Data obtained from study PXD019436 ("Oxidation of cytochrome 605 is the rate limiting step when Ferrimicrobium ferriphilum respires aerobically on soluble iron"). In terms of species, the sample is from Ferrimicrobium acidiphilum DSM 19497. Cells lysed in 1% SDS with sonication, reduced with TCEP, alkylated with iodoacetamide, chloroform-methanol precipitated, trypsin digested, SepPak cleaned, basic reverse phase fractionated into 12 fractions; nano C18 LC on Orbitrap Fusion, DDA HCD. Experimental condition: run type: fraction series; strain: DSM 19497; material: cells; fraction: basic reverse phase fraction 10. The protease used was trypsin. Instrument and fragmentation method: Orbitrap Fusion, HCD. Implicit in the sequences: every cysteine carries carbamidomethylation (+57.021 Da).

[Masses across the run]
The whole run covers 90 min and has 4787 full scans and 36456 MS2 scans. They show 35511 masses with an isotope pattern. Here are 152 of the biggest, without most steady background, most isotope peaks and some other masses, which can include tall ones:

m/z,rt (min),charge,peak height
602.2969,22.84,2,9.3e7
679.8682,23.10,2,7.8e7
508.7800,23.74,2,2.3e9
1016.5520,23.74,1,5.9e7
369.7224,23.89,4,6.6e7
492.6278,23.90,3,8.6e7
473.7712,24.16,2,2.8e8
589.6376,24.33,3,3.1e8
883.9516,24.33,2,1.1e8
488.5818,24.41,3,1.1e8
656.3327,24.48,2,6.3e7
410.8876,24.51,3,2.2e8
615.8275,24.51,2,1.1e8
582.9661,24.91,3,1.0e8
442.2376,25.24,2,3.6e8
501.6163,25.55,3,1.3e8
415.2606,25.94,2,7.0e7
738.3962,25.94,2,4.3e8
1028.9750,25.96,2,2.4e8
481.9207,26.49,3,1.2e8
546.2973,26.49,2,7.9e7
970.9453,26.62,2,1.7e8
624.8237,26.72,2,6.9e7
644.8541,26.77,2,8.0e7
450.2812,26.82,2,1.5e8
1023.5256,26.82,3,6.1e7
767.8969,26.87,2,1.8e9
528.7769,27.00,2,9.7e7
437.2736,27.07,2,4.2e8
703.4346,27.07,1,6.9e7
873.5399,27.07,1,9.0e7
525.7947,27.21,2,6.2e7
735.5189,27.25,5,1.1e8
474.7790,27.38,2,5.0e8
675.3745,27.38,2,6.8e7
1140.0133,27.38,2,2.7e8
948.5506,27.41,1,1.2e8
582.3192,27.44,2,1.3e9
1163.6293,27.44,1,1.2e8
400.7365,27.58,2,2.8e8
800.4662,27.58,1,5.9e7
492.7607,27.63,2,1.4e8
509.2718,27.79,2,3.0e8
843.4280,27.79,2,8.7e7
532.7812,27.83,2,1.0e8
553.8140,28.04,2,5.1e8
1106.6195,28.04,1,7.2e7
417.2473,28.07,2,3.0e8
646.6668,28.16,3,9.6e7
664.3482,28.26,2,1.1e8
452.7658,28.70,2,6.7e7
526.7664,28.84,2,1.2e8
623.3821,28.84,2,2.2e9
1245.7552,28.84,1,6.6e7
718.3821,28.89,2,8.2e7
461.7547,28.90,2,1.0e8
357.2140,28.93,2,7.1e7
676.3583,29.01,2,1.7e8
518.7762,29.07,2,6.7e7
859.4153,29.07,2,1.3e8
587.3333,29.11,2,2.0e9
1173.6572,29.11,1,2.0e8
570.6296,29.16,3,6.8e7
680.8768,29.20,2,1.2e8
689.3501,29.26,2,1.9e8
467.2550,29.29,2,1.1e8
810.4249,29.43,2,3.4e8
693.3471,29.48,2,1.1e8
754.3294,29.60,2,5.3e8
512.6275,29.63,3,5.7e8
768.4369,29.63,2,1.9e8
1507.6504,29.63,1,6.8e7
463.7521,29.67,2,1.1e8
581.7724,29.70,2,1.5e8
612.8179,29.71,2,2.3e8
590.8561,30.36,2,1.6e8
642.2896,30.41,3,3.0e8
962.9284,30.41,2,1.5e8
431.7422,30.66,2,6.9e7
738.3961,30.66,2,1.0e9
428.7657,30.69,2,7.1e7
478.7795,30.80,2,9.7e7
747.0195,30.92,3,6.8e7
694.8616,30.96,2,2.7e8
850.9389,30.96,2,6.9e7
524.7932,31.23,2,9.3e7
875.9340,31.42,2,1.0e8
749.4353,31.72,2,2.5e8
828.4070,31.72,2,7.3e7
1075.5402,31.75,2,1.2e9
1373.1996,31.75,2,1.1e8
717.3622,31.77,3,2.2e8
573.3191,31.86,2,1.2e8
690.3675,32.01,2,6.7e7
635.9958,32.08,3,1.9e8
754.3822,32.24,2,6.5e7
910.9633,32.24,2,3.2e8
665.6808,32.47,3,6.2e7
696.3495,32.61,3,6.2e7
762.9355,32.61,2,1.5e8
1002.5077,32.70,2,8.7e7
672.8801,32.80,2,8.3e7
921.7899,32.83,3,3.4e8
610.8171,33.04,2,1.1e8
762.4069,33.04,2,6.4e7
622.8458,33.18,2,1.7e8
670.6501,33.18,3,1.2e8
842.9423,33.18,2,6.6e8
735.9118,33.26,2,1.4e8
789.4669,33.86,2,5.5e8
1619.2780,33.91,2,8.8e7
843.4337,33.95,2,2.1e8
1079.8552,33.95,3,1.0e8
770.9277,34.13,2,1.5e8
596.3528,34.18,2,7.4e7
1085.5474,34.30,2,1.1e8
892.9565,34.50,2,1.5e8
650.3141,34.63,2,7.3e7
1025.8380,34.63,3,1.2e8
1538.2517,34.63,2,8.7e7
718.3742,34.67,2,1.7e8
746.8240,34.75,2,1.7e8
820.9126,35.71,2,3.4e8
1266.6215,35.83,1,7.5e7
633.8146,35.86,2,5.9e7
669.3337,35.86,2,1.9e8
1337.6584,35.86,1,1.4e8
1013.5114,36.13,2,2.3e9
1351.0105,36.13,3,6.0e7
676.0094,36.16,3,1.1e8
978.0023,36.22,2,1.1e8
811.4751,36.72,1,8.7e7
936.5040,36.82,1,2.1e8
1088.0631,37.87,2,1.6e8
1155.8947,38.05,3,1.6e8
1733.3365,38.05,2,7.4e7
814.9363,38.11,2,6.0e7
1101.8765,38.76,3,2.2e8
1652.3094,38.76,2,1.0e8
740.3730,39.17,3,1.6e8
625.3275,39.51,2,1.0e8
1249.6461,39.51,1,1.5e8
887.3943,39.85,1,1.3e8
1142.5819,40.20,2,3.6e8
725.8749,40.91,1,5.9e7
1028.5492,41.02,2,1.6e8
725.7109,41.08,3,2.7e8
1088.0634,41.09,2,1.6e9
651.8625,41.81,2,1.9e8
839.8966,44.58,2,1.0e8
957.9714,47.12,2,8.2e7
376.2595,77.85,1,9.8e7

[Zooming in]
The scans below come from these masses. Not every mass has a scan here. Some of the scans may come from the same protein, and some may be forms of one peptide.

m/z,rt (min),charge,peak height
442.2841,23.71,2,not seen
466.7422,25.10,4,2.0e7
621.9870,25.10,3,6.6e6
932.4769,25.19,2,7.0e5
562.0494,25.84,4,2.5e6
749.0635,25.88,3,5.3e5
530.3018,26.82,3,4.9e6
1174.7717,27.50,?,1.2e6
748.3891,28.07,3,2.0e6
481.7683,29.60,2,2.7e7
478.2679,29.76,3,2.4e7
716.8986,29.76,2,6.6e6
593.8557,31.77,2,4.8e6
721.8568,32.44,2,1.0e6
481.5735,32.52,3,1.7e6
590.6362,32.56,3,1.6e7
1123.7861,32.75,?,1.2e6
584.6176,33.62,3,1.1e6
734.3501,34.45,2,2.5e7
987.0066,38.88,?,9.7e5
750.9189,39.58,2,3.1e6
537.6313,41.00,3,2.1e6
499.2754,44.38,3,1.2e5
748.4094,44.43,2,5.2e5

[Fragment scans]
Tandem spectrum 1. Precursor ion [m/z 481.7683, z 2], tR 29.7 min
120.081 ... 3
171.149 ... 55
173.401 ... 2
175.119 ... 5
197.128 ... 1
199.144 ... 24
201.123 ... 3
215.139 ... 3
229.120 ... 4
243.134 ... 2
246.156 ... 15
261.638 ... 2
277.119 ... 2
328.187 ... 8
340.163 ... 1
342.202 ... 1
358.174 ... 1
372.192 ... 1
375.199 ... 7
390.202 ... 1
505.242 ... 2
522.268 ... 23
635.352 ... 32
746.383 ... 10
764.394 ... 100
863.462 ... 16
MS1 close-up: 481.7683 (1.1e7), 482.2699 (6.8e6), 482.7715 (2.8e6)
Peak identities:
| m/z | ion |
|---|---|
| 764.394 | y6 |
| 171.149 | a2 |
| 635.352 | y5 |
| 199.144 | b2 |
| 522.268 | y4 |
| 863.462 | y7 |
| 246.156 | y2 |
| 746.383 | y6-H2O |
| 328.187 | b3 |
| 375.199 | y3 |
| 175.119 | y1 |
| 229.120 | int. VE |
| 120.081 | Imm-F |
| 215.139 | int. EL-CO |
| 201.123 | int. VE-CO |
| 505.242 | y4-NH3 |
| 277.119 | int. FE |
| 261.638 | y4²⁺ |
| 243.134 | int. EL |
| 390.202 | int. ELF |
| 372.192 | int. ELF-H2O |
| 342.202 | int. VEL |
| 358.174 | y3-NH3 |
Call: VVELFEAR
P(correct): 99%

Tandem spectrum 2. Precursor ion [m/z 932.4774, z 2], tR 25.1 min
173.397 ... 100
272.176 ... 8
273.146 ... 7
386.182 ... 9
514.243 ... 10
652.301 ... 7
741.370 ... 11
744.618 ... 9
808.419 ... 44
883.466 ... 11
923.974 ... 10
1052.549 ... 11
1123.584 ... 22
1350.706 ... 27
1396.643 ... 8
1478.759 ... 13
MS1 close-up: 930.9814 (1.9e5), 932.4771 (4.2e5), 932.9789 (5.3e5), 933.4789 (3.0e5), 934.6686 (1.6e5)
Peak identities:
| m/z | ion |
|---|---|
| 808.419 | y16²⁺ |
| 1350.706 | y14 |
| 1123.584 | y11 |
| 1478.759 | y15 |
| 1052.549 | y10 |
| 741.370 | b7 |
| 514.243 | b4 |
| 923.974 | parent-NH3²⁺ |
| 386.182 | b3 |
| 272.176 | y2 |
Call: TFHQGGIAGSDITHGLPR
P(correct): 90%

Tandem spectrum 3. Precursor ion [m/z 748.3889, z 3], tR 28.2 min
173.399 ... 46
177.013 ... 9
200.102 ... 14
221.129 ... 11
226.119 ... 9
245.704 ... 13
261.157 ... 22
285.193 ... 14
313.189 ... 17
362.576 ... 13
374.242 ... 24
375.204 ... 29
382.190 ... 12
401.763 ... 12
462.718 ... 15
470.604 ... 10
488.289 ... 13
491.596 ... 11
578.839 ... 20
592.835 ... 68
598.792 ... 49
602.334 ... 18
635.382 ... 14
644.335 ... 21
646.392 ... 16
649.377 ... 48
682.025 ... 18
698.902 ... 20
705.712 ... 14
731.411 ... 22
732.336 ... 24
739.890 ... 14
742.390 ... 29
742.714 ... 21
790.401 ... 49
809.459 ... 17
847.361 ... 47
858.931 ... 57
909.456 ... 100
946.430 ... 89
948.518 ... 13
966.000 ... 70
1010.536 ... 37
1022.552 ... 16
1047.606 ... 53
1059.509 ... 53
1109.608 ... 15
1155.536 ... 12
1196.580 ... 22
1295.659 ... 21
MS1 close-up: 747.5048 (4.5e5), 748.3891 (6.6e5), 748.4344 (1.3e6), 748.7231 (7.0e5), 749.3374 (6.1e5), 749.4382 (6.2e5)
Peak identities:
| m/z | ion |
|---|---|
| 909.456 | y17²⁺ |
| 946.430 | y8 |
| 966.000 | y18²⁺ |
| 592.835 | b13²⁺ |
| 858.931 | y16²⁺ |
| 1059.509 | y9 |
| 1047.606 | b12 |
| 790.401 | y15²⁺ |
| 598.792 | y10²⁺ |
| 649.377 | b14²⁺ |
| 847.361 | y7 |
| 742.390 | parent-H2O³⁺ |
| 732.336 | y6 |
| 1196.580 | y10 |
| 742.714 | parent-NH3³⁺ |
| 1295.659 | y11 |
| 698.902 | b15²⁺ |
| 682.025 | y19³⁺ |
| 313.189 | b4 |
| 1022.552 | y19²⁺ |
| 705.712 | y20³⁺ |
| 200.102 | b3 |
| 285.193 | a4 |
Call: GAAILTHGAGVVHLVDEENGQR
P(correct): 99%
Apparently also in the isolation window: VTGEVSNYSVTLAR [z=2] - y6 646.392, y7 809.459, y9 1010.536, y10 1109.608

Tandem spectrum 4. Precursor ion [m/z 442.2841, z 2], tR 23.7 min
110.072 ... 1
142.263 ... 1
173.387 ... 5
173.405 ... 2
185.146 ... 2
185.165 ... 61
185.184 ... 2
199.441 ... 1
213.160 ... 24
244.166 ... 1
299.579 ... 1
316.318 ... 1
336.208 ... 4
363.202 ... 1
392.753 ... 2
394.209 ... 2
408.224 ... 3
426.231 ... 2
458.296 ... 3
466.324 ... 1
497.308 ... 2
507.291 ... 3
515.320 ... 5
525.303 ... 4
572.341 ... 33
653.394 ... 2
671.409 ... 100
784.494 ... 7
Peak identities:
| m/z | ion |
|---|---|
| 671.409 | y7 |
| 185.165 | a2 |
| 572.341 | y6 |
| 213.160 | b2 |
| 784.494 | y8 |
| 515.320 | y5 |
| 336.208 | y7²⁺ |
| 458.296 | y4 |
| 653.394 | y7-H2O |
| 497.308 | y5-H2O |
| 392.753 | y8²⁺ |
Call: VIVGGPTLK
P(correct): 99%

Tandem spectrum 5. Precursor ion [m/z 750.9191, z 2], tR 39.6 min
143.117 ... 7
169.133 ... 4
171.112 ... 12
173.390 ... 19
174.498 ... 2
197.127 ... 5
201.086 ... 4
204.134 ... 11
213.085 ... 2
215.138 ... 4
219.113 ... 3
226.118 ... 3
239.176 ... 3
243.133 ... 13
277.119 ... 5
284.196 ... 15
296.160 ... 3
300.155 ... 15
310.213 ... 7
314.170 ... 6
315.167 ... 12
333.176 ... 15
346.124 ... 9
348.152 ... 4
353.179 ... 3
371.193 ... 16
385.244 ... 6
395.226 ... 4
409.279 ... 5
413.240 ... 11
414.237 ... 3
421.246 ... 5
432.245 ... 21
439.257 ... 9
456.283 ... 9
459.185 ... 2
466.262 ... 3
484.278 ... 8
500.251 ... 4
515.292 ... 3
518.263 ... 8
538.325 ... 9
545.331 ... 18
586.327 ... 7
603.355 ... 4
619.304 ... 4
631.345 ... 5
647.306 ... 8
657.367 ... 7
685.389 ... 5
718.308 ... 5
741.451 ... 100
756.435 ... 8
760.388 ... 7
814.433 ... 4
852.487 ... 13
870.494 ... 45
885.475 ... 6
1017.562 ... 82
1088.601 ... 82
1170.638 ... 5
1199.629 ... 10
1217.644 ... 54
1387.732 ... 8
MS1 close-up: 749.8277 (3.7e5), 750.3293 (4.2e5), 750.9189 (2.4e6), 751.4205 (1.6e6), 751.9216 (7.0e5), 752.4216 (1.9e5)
Peak identities:
| m/z | ion |
|---|---|
| 741.451 | y7 |
| 1088.601 | y10 |
| 1017.562 | y9 |
| 1217.644 | y11 |
| 870.494 | y8 |
| 432.245 | y4 |
| 545.331 | y5 |
| 371.193 | int. GIQ[+0.9840]A |
| 284.196 | b3 |
| 333.176 | y3 |
| 300.155 | int. GIQ[+0.9840] |
| 243.133 | int. IQ[+0.9840] |
| 852.487 | y8-H2O |
| 171.112 | b2 |
| 315.167 | y3-H2O |
| 204.134 | y2 |
| 413.240 | b4 |
| 1199.629 | y11-H2O |
| 439.257 | int. EPVL |
| 538.325 | int. PVLVE |
| 456.283 | a5 |
| 484.278 | b5 |
| 760.388 | b7 |
| 143.117 | a2 |
| 310.213 | int. PVL |
| 314.170 | int. IQ[+0.9840]A |
| 385.244 | a4 |
| 197.127 | int. PV |
| 631.345 | b6 |
| 409.279 | int. PVLV |
| 277.119 | int. FE |
| 215.138 | int. IQ[+0.9840]-CO |
| 395.226 | b4-H2O |
| 169.133 | int. PV-CO |
| 603.355 | a6 |
| 201.086 | int. Q[+0.9840]A |
| 219.113 | int. AF |
| 414.237 | y4-H2O |
| 466.262 | b5-H2O |
Call: LGIQ[+0.9840]AFEPVLVEGK
P(correct): 99%

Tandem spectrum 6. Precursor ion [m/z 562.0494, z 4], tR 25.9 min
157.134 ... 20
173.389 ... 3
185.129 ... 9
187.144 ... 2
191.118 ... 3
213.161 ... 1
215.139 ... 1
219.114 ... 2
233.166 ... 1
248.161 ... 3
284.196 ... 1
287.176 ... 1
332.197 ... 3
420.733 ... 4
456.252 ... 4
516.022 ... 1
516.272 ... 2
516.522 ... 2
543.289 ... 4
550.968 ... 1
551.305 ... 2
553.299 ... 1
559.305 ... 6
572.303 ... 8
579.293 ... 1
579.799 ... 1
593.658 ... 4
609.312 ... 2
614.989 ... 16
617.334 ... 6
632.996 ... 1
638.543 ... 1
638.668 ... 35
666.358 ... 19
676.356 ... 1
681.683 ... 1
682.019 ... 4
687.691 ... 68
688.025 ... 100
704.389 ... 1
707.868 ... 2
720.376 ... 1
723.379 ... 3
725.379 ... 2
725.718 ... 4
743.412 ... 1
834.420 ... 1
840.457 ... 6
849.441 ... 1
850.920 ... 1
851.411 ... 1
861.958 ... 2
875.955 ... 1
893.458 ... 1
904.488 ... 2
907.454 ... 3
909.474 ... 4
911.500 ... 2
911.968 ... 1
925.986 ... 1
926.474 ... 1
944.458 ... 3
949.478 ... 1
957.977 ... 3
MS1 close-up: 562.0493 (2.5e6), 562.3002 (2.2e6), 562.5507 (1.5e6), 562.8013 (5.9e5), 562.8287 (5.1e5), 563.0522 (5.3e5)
Peak identities:
| m/z | ion |
|---|---|
| 688.025 | y19³⁺ isotope |
| 687.691 | y19³⁺ |
| 638.668 | y18³⁺ |
| 157.134 | a2 |
| 614.989 | y17³⁺ |
| 185.129 | b2 |
| 572.303 | y16³⁺ |
| 559.305 | y10²⁺ |
| 725.718 | y20³⁺ isotope |
| 332.197 | b3 |
| 248.161 | y2 |
| 191.118 | int. FA-CO |
| 516.522 | y19⁴⁺ 2nd isotope |
| 725.379 | y20³⁺ |
| 219.114 | int. FA |
| 516.272 | y19⁴⁺ isotope |
| 187.144 | int. IT-CO |
| 707.868 | y13²⁺ |
| 904.488 | y8 |
| 553.299 | y15³⁺ |
| 215.139 | int. IT |
| 516.022 | y19⁴⁺ |
| 849.441 | y16-NH3²⁺ |
Call: ALFAQGSRPAEGRPELM[+15.9949]GITK
P(correct): 99%

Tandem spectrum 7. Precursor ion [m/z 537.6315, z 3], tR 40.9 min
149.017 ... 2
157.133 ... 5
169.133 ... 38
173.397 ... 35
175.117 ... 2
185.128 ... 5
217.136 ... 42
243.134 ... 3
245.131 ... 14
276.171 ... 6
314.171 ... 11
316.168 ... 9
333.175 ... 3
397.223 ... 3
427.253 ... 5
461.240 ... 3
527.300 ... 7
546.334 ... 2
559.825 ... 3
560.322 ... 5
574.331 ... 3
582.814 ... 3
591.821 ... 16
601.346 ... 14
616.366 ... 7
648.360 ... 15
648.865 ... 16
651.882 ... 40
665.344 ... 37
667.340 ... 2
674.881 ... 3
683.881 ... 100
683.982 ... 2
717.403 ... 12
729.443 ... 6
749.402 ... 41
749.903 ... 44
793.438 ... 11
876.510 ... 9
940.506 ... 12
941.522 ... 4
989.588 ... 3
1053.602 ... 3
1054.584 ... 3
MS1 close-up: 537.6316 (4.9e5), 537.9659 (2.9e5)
Peak identities:
| m/z | ion |
|---|---|
| 683.881 | y11²⁺ |
| 749.903 | y12²⁺ isotope |
| 217.136 | a2 |
| 749.402 | y12²⁺ |
| 651.882 | y11-CH4SO²⁺ |
| 665.344 | y5 |
| 591.821 | y9²⁺ |
| 648.865 | y10²⁺ isotope |
| 648.360 | y10²⁺ |
| 245.131 | b2 |
| 601.346 | y5-CH4SO |
| 717.403 | y12-CH4SO²⁺ |
| 940.506 | y7 |
| 314.171 | int. ALE |
| 793.438 | y6 |
| 316.168 | b3 |
| 876.510 | y7-CH4SO |
| 527.300 | y8²⁺ |
| 616.366 | y10-CH4SO²⁺ |
| 276.171 | int. FK |
| 729.443 | y6-CH4SO |
| 185.128 | int. AL |
| 427.253 | int. ALEL |
| 157.133 | int. AL-CO |
| 559.825 | y9-CH4SO²⁺ |
| 397.223 | y6²⁺ |
| 989.588 | y8-CH4SO |
| 333.175 | y5²⁺ |
| 582.814 | y9-H2O²⁺ |
| 243.134 | int. LE |
| 674.881 | y11-H2O²⁺ |
| 175.117 | y1 |
Call: LMALELFKPFVM[+15.9949]R
P(correct): 99%

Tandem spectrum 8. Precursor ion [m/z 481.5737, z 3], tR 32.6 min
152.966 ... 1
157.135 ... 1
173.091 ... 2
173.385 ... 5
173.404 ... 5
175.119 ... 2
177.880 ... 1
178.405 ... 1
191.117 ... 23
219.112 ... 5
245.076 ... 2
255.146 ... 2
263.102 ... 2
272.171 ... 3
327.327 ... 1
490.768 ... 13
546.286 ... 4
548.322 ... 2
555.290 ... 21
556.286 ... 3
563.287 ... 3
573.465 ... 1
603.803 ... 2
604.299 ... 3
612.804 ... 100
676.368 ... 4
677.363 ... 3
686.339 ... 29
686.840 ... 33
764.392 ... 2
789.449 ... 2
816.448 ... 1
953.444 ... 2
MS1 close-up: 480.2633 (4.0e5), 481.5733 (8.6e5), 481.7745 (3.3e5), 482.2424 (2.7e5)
Peak identities:
| m/z | ion |
|---|---|
| 612.804 | y9²⁺ |
| 686.840 | y10²⁺ isotope |
| 686.339 | y10²⁺ |
| 191.117 | a2 |
| 555.290 | y8²⁺ |
| 490.768 | y7²⁺ |
| 219.112 | b2 |
| 546.286 | y8-H2O²⁺ |
| 272.171 | y2 |
| 677.363 | y5 |
| 603.803 | y9-H2O²⁺ |
| 255.146 | y2-NH3 |
| 175.119 | y1 |
| 263.102 | int. FD |
| 548.322 | y4 |
| 245.076 | int. DE |
Call: AFDEFRELYPR
P(correct): 99%

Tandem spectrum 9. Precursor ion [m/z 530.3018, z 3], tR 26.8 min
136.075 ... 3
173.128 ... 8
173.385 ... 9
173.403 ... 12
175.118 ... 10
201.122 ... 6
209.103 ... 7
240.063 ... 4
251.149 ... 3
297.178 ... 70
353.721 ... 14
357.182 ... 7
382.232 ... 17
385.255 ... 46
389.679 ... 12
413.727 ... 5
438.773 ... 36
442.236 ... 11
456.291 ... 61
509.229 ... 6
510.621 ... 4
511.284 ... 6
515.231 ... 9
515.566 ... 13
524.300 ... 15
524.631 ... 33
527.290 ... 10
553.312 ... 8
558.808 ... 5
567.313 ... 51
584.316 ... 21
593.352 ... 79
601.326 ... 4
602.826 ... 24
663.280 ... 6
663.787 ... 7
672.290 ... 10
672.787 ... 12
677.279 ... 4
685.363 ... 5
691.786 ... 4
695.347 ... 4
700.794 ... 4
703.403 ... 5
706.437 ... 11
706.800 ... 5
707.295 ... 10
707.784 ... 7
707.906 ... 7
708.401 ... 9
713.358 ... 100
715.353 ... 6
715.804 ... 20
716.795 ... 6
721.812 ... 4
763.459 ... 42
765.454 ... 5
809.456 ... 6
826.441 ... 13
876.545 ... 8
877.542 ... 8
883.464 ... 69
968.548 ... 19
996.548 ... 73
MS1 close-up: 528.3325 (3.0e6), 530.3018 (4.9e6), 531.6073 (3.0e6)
Peak identities:
| m/z | ion |
|---|---|
| 713.358 | b7 |
| 593.352 | y5 |
| 996.548 | b10 |
| 297.178 | y5²⁺ |
| 883.464 | b9 |
| 456.291 | y4 |
| 567.313 | b11²⁺ |
| 385.255 | y3 |
| 763.459 | y7 |
| 438.773 | y8²⁺ |
| 524.631 | parent-NH3³⁺ |
| 602.826 | b12²⁺ |
| 584.316 | b6 |
| 968.548 | a10 |
| 382.232 | y7²⁺ |
| 524.300 | parent-H2O³⁺ |
| 353.721 | y6²⁺ |
| 826.441 | b8 |
| 706.437 | y6 |
| 442.236 | b9²⁺ |
| 175.118 | y1 |
| 527.290 | b5 |
| 877.542 | y8 isotope |
| 876.545 | y8 |
| 357.182 | b7²⁺ |
| 209.103 | int. HA |
| 685.363 | a7 |
| 413.727 | b8²⁺ |
| 558.808 | y11-NH3²⁺ |
| 695.347 | b7-H2O |
| 251.149 | int. LH |
Call: RALDAGELGLHAPIR
P(correct): 99%

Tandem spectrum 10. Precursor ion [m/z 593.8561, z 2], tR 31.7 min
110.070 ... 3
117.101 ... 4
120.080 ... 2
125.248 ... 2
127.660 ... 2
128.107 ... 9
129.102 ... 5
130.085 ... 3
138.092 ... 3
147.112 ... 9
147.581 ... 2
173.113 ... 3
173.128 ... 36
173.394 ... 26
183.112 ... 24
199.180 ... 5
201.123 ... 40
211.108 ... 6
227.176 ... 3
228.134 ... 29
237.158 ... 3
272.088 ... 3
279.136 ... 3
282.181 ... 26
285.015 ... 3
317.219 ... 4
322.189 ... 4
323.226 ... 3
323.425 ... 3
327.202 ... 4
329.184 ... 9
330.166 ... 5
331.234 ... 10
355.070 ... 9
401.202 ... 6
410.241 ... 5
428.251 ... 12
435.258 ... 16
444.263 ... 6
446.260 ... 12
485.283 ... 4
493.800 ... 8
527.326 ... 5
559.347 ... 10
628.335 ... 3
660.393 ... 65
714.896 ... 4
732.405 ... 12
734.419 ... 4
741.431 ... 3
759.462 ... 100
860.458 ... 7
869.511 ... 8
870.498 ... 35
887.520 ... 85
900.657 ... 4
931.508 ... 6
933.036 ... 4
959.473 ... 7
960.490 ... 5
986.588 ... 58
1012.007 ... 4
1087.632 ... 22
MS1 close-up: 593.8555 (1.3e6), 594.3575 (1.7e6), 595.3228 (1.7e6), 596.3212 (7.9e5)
Peak identities:
| m/z | ion |
|---|---|
| 759.462 | y7 |
| 887.520 | y8 |
| 660.393 | y6 |
| 986.588 | y9 |
| 201.123 | b2 |
| 173.128 | a2 |
| 870.498 | y8-NH3 |
| 228.134 | int. VQ |
| 282.181 | b3-H2O |
| 183.112 | b2-H2O |
| 1087.632 | y10 |
| 435.258 | y8-H2O²⁺ |
| 446.260 | y4 |
| 428.251 | b4 |
| 331.234 | y3 |
| 559.347 | y5 |
| 329.184 | int. TVQ |
| 147.112 | y1 |
| 869.511 | y8-H2O |
| 493.800 | y9²⁺ |
| 444.263 | y8²⁺ |
| 401.202 | int. TLDA |
| 410.241 | b4-H2O |
| 330.166 | int. TLD |
| 129.102 | y1-H2O |
| 322.189 | y6-NH3²⁺ |
| 485.283 | y9-NH3²⁺ |
| 327.202 | int. VQV |
| 130.085 | y1-NH3 |
Call: VTVQVTLDAIK
P(correct): 99%

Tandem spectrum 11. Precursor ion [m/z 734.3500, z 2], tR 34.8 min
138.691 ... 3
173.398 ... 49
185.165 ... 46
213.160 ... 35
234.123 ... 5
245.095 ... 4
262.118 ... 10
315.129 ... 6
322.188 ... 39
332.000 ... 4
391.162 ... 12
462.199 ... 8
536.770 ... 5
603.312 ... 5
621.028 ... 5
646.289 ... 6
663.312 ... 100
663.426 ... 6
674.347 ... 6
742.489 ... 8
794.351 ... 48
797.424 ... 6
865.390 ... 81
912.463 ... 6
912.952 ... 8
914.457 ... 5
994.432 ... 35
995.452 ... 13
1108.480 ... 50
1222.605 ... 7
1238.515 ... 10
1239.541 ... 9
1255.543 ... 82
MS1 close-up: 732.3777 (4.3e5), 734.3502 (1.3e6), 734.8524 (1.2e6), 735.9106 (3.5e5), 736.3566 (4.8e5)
Peak identities:
| m/z | ion |
|---|---|
| 663.312 | y5 |
| 1255.543 | y10 |
| 865.390 | y7 |
| 1108.480 | y9 |
| 794.351 | y6 |
| 185.165 | a2 |
| 322.188 | y2 |
| 994.432 | y8 |
| 213.160 | b2 |
| 391.162 | int. FNE |
| 1238.515 | y10-NH3 |
| 262.118 | int. FN |
| 462.199 | int. FNEA |
| 674.347 | b6 |
| 315.129 | int. NEA |
| 646.289 | y5-NH3 |
| 603.312 | b5 |
| 234.123 | int. FN-CO |
Call: VIFNEAMPEDFR
P(correct): 99%

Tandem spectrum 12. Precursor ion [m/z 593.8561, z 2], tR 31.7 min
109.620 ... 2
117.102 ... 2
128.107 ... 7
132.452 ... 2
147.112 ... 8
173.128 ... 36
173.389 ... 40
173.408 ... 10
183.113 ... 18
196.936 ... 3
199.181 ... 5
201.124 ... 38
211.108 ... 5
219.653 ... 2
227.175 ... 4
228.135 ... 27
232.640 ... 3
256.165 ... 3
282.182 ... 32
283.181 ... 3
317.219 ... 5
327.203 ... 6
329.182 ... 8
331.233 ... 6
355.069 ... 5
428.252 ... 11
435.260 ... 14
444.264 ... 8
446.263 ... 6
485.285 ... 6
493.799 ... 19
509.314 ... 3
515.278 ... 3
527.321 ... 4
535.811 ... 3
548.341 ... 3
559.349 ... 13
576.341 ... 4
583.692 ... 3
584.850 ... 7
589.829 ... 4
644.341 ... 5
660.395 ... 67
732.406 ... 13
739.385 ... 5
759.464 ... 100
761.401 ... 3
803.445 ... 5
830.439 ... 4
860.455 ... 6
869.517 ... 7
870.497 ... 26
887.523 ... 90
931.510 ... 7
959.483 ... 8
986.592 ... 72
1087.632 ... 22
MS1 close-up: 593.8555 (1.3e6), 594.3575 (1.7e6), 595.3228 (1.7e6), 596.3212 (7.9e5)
The same precursor as scan 10 and at about the same time. Shared peaks include scan 10's y5, y6, y7, y8, y8²⁺, y9, y9²⁺ and y10.
Peak identities:
| m/z | ion |
|---|---|
| 759.464 | y7 |
| 887.523 | y8 |
| 986.592 | y9 |
| 660.395 | y6 |
| 201.124 | b2 |
| 173.128 | a2 |
| 282.182 | b3-H2O |
| 228.135 | int. VQ |
| 870.497 | y8-NH3 |
| 1087.632 | y10 |
| 493.799 | y9²⁺ |
| 183.113 | b2-H2O |
| 435.260 | y8-H2O²⁺ |
| 559.349 | y5 |
| 428.252 | b4 |
| 444.264 | y8²⁺ |
| 147.112 | y1 |
| 329.182 | int. TVQ |
| 584.850 | parent-H2O²⁺ |
| 869.517 | y8-H2O |
| 446.263 | y4 |
| 331.233 | y3 |
| 485.285 | y9-NH3²⁺ |
| 527.321 | b5 |
| 535.811 | y10-NH3²⁺ |
| 509.314 | b5-H2O |
Call: VTVQVTLDAIK
P(correct): 99%
Apparently also in the isolation window: VGVAGAPVVDFR [z=2] - b3 256.165, b4 327.203, y6 732.406, y7 803.445

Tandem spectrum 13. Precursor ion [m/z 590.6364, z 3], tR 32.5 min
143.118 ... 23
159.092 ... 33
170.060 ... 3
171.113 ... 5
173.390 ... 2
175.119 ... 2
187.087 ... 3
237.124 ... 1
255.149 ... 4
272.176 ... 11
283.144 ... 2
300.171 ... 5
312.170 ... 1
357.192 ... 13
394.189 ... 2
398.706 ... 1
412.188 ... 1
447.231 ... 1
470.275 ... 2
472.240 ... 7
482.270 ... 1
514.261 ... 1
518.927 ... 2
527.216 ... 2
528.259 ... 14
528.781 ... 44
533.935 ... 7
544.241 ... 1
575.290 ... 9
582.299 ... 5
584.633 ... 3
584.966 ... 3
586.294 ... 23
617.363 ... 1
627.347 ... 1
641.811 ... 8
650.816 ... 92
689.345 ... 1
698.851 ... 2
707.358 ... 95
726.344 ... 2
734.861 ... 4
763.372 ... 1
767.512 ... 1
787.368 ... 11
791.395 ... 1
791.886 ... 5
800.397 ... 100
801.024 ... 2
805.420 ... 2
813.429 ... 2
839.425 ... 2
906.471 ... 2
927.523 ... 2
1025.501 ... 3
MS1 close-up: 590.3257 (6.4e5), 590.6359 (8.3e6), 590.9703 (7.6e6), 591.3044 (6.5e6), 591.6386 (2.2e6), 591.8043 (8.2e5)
Peak identities:
| m/z | ion |
|---|---|
| 800.397 | y13²⁺ |
| 707.358 | y12²⁺ |
| 650.816 | y11²⁺ |
| 528.781 | y9²⁺ |
| 159.092 | Imm-W |
| 586.294 | y10²⁺ |
| 143.118 | a2 |
| 357.192 | b3 |
| 787.368 | y7 |
| 272.176 | int. IW-CO |
| 575.290 | y5 |
| 641.811 | y11-H2O²⁺ |
| 472.240 | y8²⁺ |
| 533.935 | y13³⁺ |
| 171.113 | b2 |
| 300.171 | int. IW |
| 791.886 | y13-NH3²⁺ |
| 584.966 | parent-NH3³⁺ |
| 584.633 | parent-H2O³⁺ |
| 470.275 | b4 |
| 394.189 | y7²⁺ |
| 175.119 | y1 |
| 698.851 | y12-NH3²⁺ |
| 791.395 | y13-H2O²⁺ |
| 514.261 | int. EDLR |
| 447.231 | y4 |
| 544.241 | int. WLED |
| 482.270 | int. DLRP |
Call: GIWLEDLRPDQSGQR
P(correct): 99%

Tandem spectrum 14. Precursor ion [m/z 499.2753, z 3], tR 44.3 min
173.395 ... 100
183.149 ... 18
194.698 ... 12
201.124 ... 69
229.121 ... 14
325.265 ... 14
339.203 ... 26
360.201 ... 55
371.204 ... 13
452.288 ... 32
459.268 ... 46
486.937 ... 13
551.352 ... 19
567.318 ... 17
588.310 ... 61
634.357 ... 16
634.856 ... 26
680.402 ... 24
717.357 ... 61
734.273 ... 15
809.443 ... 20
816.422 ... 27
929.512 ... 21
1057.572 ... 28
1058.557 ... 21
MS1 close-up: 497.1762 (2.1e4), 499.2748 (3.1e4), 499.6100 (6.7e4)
Peak identities:
| m/z | ion |
|---|---|
| 201.124 | a2 |
| 717.357 | y6 |
| 588.310 | y5 |
| 360.201 | y3 |
| 459.268 | y4 |
| 452.288 | int. PIGAI |
| 1057.572 | y10 |
| 816.422 | y7 |
| 339.203 | int. PIGA |
| 680.402 | b7 |
| 929.512 | y8 |
| 567.318 | b6 |
| 634.357 | y12²⁺ |
| 229.121 | b2 |
Call: N[+0.9840]LPIGAIVEEVANR
P(correct): 95%

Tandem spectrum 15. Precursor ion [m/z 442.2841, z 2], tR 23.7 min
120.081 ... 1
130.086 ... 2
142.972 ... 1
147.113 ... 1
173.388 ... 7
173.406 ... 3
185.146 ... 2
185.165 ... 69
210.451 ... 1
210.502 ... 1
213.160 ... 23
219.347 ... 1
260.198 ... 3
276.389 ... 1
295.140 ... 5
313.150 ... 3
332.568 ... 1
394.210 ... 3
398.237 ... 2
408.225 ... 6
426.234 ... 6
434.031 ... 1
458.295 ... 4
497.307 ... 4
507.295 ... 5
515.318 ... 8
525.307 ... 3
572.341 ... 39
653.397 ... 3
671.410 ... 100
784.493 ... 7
The same precursor as scan 4 and at about the same time. Recurring here: scan 4's b2, y4, y5, y6, y7 and y8.
Peak identities:
| m/z | ion |
|---|---|
| 671.410 | y7 |
| 185.165 | a2 |
| 572.341 | y6 |
| 213.160 | b2 |
| 515.318 | y5 |
| 784.493 | y8 |
| 497.307 | y5-H2O |
| 458.295 | y4 |
| 260.198 | y2 |
| 653.397 | y7-H2O |
| 313.150 | int. GGPT |
| 130.086 | y1-NH3 |
| 147.113 | y1 |
Call: VIVGGPTLK
P(correct): 99%

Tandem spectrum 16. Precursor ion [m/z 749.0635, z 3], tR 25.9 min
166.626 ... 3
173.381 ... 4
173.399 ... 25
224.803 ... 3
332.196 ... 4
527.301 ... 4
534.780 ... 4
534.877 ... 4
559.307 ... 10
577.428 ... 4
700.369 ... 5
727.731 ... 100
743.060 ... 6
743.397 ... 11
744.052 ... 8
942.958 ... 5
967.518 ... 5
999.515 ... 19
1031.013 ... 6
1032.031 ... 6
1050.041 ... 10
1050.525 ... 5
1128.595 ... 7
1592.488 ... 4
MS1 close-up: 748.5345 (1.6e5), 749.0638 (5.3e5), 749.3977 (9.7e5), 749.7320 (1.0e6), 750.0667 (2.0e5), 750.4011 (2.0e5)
Peak identities:
| m/z | ion |
|---|---|
| 727.731 | parent-CH4SO³⁺ |
| 999.515 | b19²⁺ |
| 743.397 | parent-NH3³⁺ |
| 559.307 | y10²⁺ |
| 1050.041 | b20²⁺ |
| 1128.595 | b11 |
| 743.060 | parent-H2O³⁺ |
| 1031.013 | y19²⁺ |
| 942.958 | b18²⁺ |
| 332.196 | b3 |
Call: ALFAQGSRPAEGRPELM[+15.9949]GITK
P(correct): 90%

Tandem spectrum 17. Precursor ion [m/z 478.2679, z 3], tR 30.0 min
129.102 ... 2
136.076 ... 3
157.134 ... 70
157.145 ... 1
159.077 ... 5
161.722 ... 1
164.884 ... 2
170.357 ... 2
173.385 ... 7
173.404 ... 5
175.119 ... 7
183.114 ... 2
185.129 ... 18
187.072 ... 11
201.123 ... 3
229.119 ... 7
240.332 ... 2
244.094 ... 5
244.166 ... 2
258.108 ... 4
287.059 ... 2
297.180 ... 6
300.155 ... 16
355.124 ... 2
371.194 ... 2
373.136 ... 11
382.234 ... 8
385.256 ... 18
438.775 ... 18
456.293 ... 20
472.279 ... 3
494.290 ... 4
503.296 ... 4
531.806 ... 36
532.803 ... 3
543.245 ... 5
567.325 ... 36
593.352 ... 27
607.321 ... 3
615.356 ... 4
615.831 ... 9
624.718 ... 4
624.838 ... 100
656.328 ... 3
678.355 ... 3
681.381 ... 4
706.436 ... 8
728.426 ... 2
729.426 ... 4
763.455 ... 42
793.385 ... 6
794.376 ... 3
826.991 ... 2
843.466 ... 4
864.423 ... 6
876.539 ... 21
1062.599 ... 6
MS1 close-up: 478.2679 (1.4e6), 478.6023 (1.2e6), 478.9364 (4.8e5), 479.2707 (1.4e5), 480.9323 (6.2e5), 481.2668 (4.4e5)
Relative to scan 9, the neutral mass is about 156.10 Da lighter. The peaks in common include that scan's y4, y5, y5²⁺, y6, y7, y7²⁺, y8 and y8²⁺. Moved by the same mass: that scan's b5 to 371.194 (b4 here).
Peak identities:
| m/z | ion |
|---|---|
| 624.838 | y12²⁺ |
| 157.134 | a2 |
| 763.455 | y7 |
| 567.325 | y11²⁺ |
| 531.806 | y10²⁺ |
| 593.352 | y5 |
| 876.539 | y8 |
| 456.293 | y4 |
| 438.775 | y8²⁺ |
| 185.129 | b2 |
| 385.256 | y3 |
| 300.155 | b3 |
| 187.072 | int. DA |
| 373.136 | int. DAGE |
| 615.831 | y12-H2O²⁺ |
| 706.436 | y6 |
| 382.234 | y7²⁺ |
| 175.119 | y1 |
| 229.119 | int. LD |
| 1062.599 | y10 |
| 297.180 | y5²⁺ |
| 244.094 | int. DAG |
| 159.077 | int. DA-CO |
| 681.381 | y13²⁺ |
| 503.296 | y9²⁺ |
| 494.290 | y9-H2O²⁺ |
| 258.108 | int. AGE |
| 201.123 | int. LD-CO |
| 371.194 | b4 |
Call: ALDAGELGLHAPIR
P(correct): 99%

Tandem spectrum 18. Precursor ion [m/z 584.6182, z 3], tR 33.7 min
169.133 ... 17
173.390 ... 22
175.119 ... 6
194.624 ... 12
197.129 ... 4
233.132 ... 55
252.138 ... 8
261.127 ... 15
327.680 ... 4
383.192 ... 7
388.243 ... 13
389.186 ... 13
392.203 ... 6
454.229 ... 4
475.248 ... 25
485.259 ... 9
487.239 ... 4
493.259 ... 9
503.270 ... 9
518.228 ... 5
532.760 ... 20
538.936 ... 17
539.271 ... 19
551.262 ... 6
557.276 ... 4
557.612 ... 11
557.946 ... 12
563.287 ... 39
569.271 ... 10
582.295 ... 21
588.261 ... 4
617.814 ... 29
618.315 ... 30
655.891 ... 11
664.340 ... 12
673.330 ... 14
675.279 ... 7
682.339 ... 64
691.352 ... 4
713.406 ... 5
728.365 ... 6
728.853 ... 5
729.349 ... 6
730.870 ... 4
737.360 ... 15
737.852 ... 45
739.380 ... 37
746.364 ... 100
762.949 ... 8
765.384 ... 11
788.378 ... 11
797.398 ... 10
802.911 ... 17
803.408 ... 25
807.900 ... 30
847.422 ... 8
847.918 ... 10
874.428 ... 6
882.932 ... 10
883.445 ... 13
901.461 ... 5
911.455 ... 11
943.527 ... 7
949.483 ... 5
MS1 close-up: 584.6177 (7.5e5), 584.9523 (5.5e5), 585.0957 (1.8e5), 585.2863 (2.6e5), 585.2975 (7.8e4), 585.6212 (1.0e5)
Peak identities:
| m/z | ion |
|---|---|
| 746.364 | y13²⁺ |
| 682.339 | y12²⁺ |
| 233.132 | a2 |
| 737.852 | y13-NH3²⁺ |
| 563.287 | parent-CH4SO³⁺ |
| 618.315 | y11²⁺ isotope |
| 617.814 | y11²⁺ |
| 475.248 | y8²⁺ |
| 803.408 | y14²⁺ isotope |
| 582.295 | y10²⁺ |
| 532.760 | y9²⁺ |
| 802.911 | y14²⁺ |
| 737.360 | y13-H2O²⁺ |
| 261.127 | b2 |
| 673.330 | y12-H2O²⁺ |
| 388.243 | y3 |
| 389.186 | b3 |
| 194.624 | y3²⁺ |
| 485.259 | y4-H2O |
| 503.270 | y4 |
| 252.138 | y4²⁺ |
| 383.192 | y6²⁺ |
| 175.119 | y1 |
| 518.228 | b4 |
| 949.483 | y8 |
| 454.229 | b4-CH4SO |
| 197.129 | b2-CH4SO |
Call: M[+15.9949]LQEAVDALFDN[+0.9840]GRR
P(correct): 99%

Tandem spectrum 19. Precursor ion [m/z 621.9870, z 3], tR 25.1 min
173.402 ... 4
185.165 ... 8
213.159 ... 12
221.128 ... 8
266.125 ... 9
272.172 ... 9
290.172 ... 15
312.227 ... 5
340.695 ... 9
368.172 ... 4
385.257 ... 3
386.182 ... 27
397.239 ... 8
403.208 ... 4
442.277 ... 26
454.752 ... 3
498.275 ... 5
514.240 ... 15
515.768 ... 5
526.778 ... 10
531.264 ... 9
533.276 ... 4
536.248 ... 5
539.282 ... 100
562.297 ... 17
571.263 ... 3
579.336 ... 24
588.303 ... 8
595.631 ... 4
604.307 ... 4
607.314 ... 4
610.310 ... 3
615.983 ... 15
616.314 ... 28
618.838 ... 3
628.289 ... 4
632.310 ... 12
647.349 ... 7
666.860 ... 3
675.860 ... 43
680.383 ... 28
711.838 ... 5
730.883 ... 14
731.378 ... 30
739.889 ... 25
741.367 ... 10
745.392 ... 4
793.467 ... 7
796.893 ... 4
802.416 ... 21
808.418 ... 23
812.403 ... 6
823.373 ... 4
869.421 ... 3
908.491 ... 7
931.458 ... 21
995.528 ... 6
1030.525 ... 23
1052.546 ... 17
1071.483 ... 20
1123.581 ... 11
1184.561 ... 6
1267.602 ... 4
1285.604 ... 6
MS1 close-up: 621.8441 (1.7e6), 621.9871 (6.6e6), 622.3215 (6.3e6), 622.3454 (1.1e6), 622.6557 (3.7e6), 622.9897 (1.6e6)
The same neutral mass as scan 2, in a different charge state and at about the same time. Shared peaks include that scan's b3, b4, b7, y2, y10, y11 and y16²⁺.
Peak identities:
| m/z | ion |
|---|---|
| 539.282 | y16³⁺ |
| 675.860 | y14²⁺ |
| 731.378 | y15-NH3²⁺ |
| 616.314 | parent-NH3³⁺ |
| 680.383 | y6 |
| 386.182 | b3 |
| 442.277 | y4 |
| 739.889 | y15²⁺ |
| 579.336 | y5 |
| 808.418 | y16²⁺ |
| 1071.483 | b11 |
| 1052.546 | y10 |
| 562.297 | y11²⁺ |
| 615.983 | parent-H2O³⁺ |
| 514.240 | b4 |
| 290.172 | y5²⁺ |
| 730.883 | y15-H2O²⁺ |
| 1123.581 | y11 |
| 741.367 | b7 |
| 526.778 | y10²⁺ |
| 340.695 | y6²⁺ |
| 272.172 | y2 |
| 266.125 | int. HQ |
| 221.128 | a2 |
| 588.303 | y17³⁺ |
| 397.239 | y7²⁺ |
| 647.349 | y13²⁺ |
| 793.467 | y7 |
| 908.491 | y8 |
| 812.403 | b8 |
| 1184.561 | b12 |
| 995.528 | y9 |
| 536.248 | b11²⁺ |
| 711.838 | b14²⁺ |
| 368.172 | b3-H2O |
| 796.893 | b16²⁺ |
| 628.289 | b6 |
| 1267.602 | b13-H2O |
| 385.257 | y3 |
| 571.263 | b5 |
| 454.752 | y8²⁺ |
| 666.860 | y14-H2O²⁺ |
| 618.838 | y12²⁺ |
| 869.421 | b9 |
Call: TFHQGGIAGSDITHGLPR
P(correct): 99%

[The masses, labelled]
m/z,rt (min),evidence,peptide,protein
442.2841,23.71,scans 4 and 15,VIVGGPTLK,rpoC
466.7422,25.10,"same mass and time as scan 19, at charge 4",TFHQGGIAGSDITHGLPR,rpoC
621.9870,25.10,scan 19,TFHQGGIAGSDITHGLPR,rpoC
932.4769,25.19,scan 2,TFHQGGIAGSDITHGLPR,rpoC
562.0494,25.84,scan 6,ALFAQGSRPAEGRPELM[+15.9949]GITK,rpoC
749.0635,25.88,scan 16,ALFAQGSRPAEGRPELM[+15.9949]GITK,rpoC
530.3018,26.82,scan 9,RALDAGELGLHAPIR,rpoC
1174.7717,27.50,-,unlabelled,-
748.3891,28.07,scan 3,GAAILTHGAGVVHLVDEENGQR,rpoC
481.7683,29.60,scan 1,VVELFEAR,rpoC
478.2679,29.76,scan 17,ALDAGELGLHAPIR,rpoC
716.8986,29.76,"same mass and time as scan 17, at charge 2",ALDAGELGLHAPIR,rpoC
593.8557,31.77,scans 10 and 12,VTVQVTLDAIK,rpoC
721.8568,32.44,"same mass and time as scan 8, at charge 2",AFDEFRELYPR,rpoC
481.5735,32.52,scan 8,AFDEFRELYPR,rpoC
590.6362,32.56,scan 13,GIWLEDLRPDQSGQR,rpoC
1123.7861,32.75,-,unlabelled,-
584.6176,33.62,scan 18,M[+15.9949]LQEAVDALFDN[+0.9840]GRR,rpoC
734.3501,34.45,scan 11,VIFNEAMPEDFR,rpoC
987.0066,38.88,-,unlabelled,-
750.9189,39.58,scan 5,LGIQ[+0.9840]AFEPVLVEGK,rpoC
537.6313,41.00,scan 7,LMALELFKPFVM[+15.9949]R,rpoC
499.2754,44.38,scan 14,N[+0.9840]LPIGAIVEEVANR,rpoC
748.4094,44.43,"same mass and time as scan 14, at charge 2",N[+0.9840]LPIGAIVEEVANR,rpoC

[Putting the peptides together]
- Scans 1, 2, 3, 4, 5, 6, 7, 8, 9, 10, 11, 12, 13, 14, 15, 16, 17, 18 and 19: 15 peptides of DNA-directed RNA polymerase subunit beta' (rpoC, A0A0D8FX28). These scans cover residues 229-239, 392-406, 448-456, 465-477, 526-539, 629-643, 663-674, 684-697, 701-711, 892-906, 1007-1032, 1036-1057 and 1173-1193 of its 1281 residues.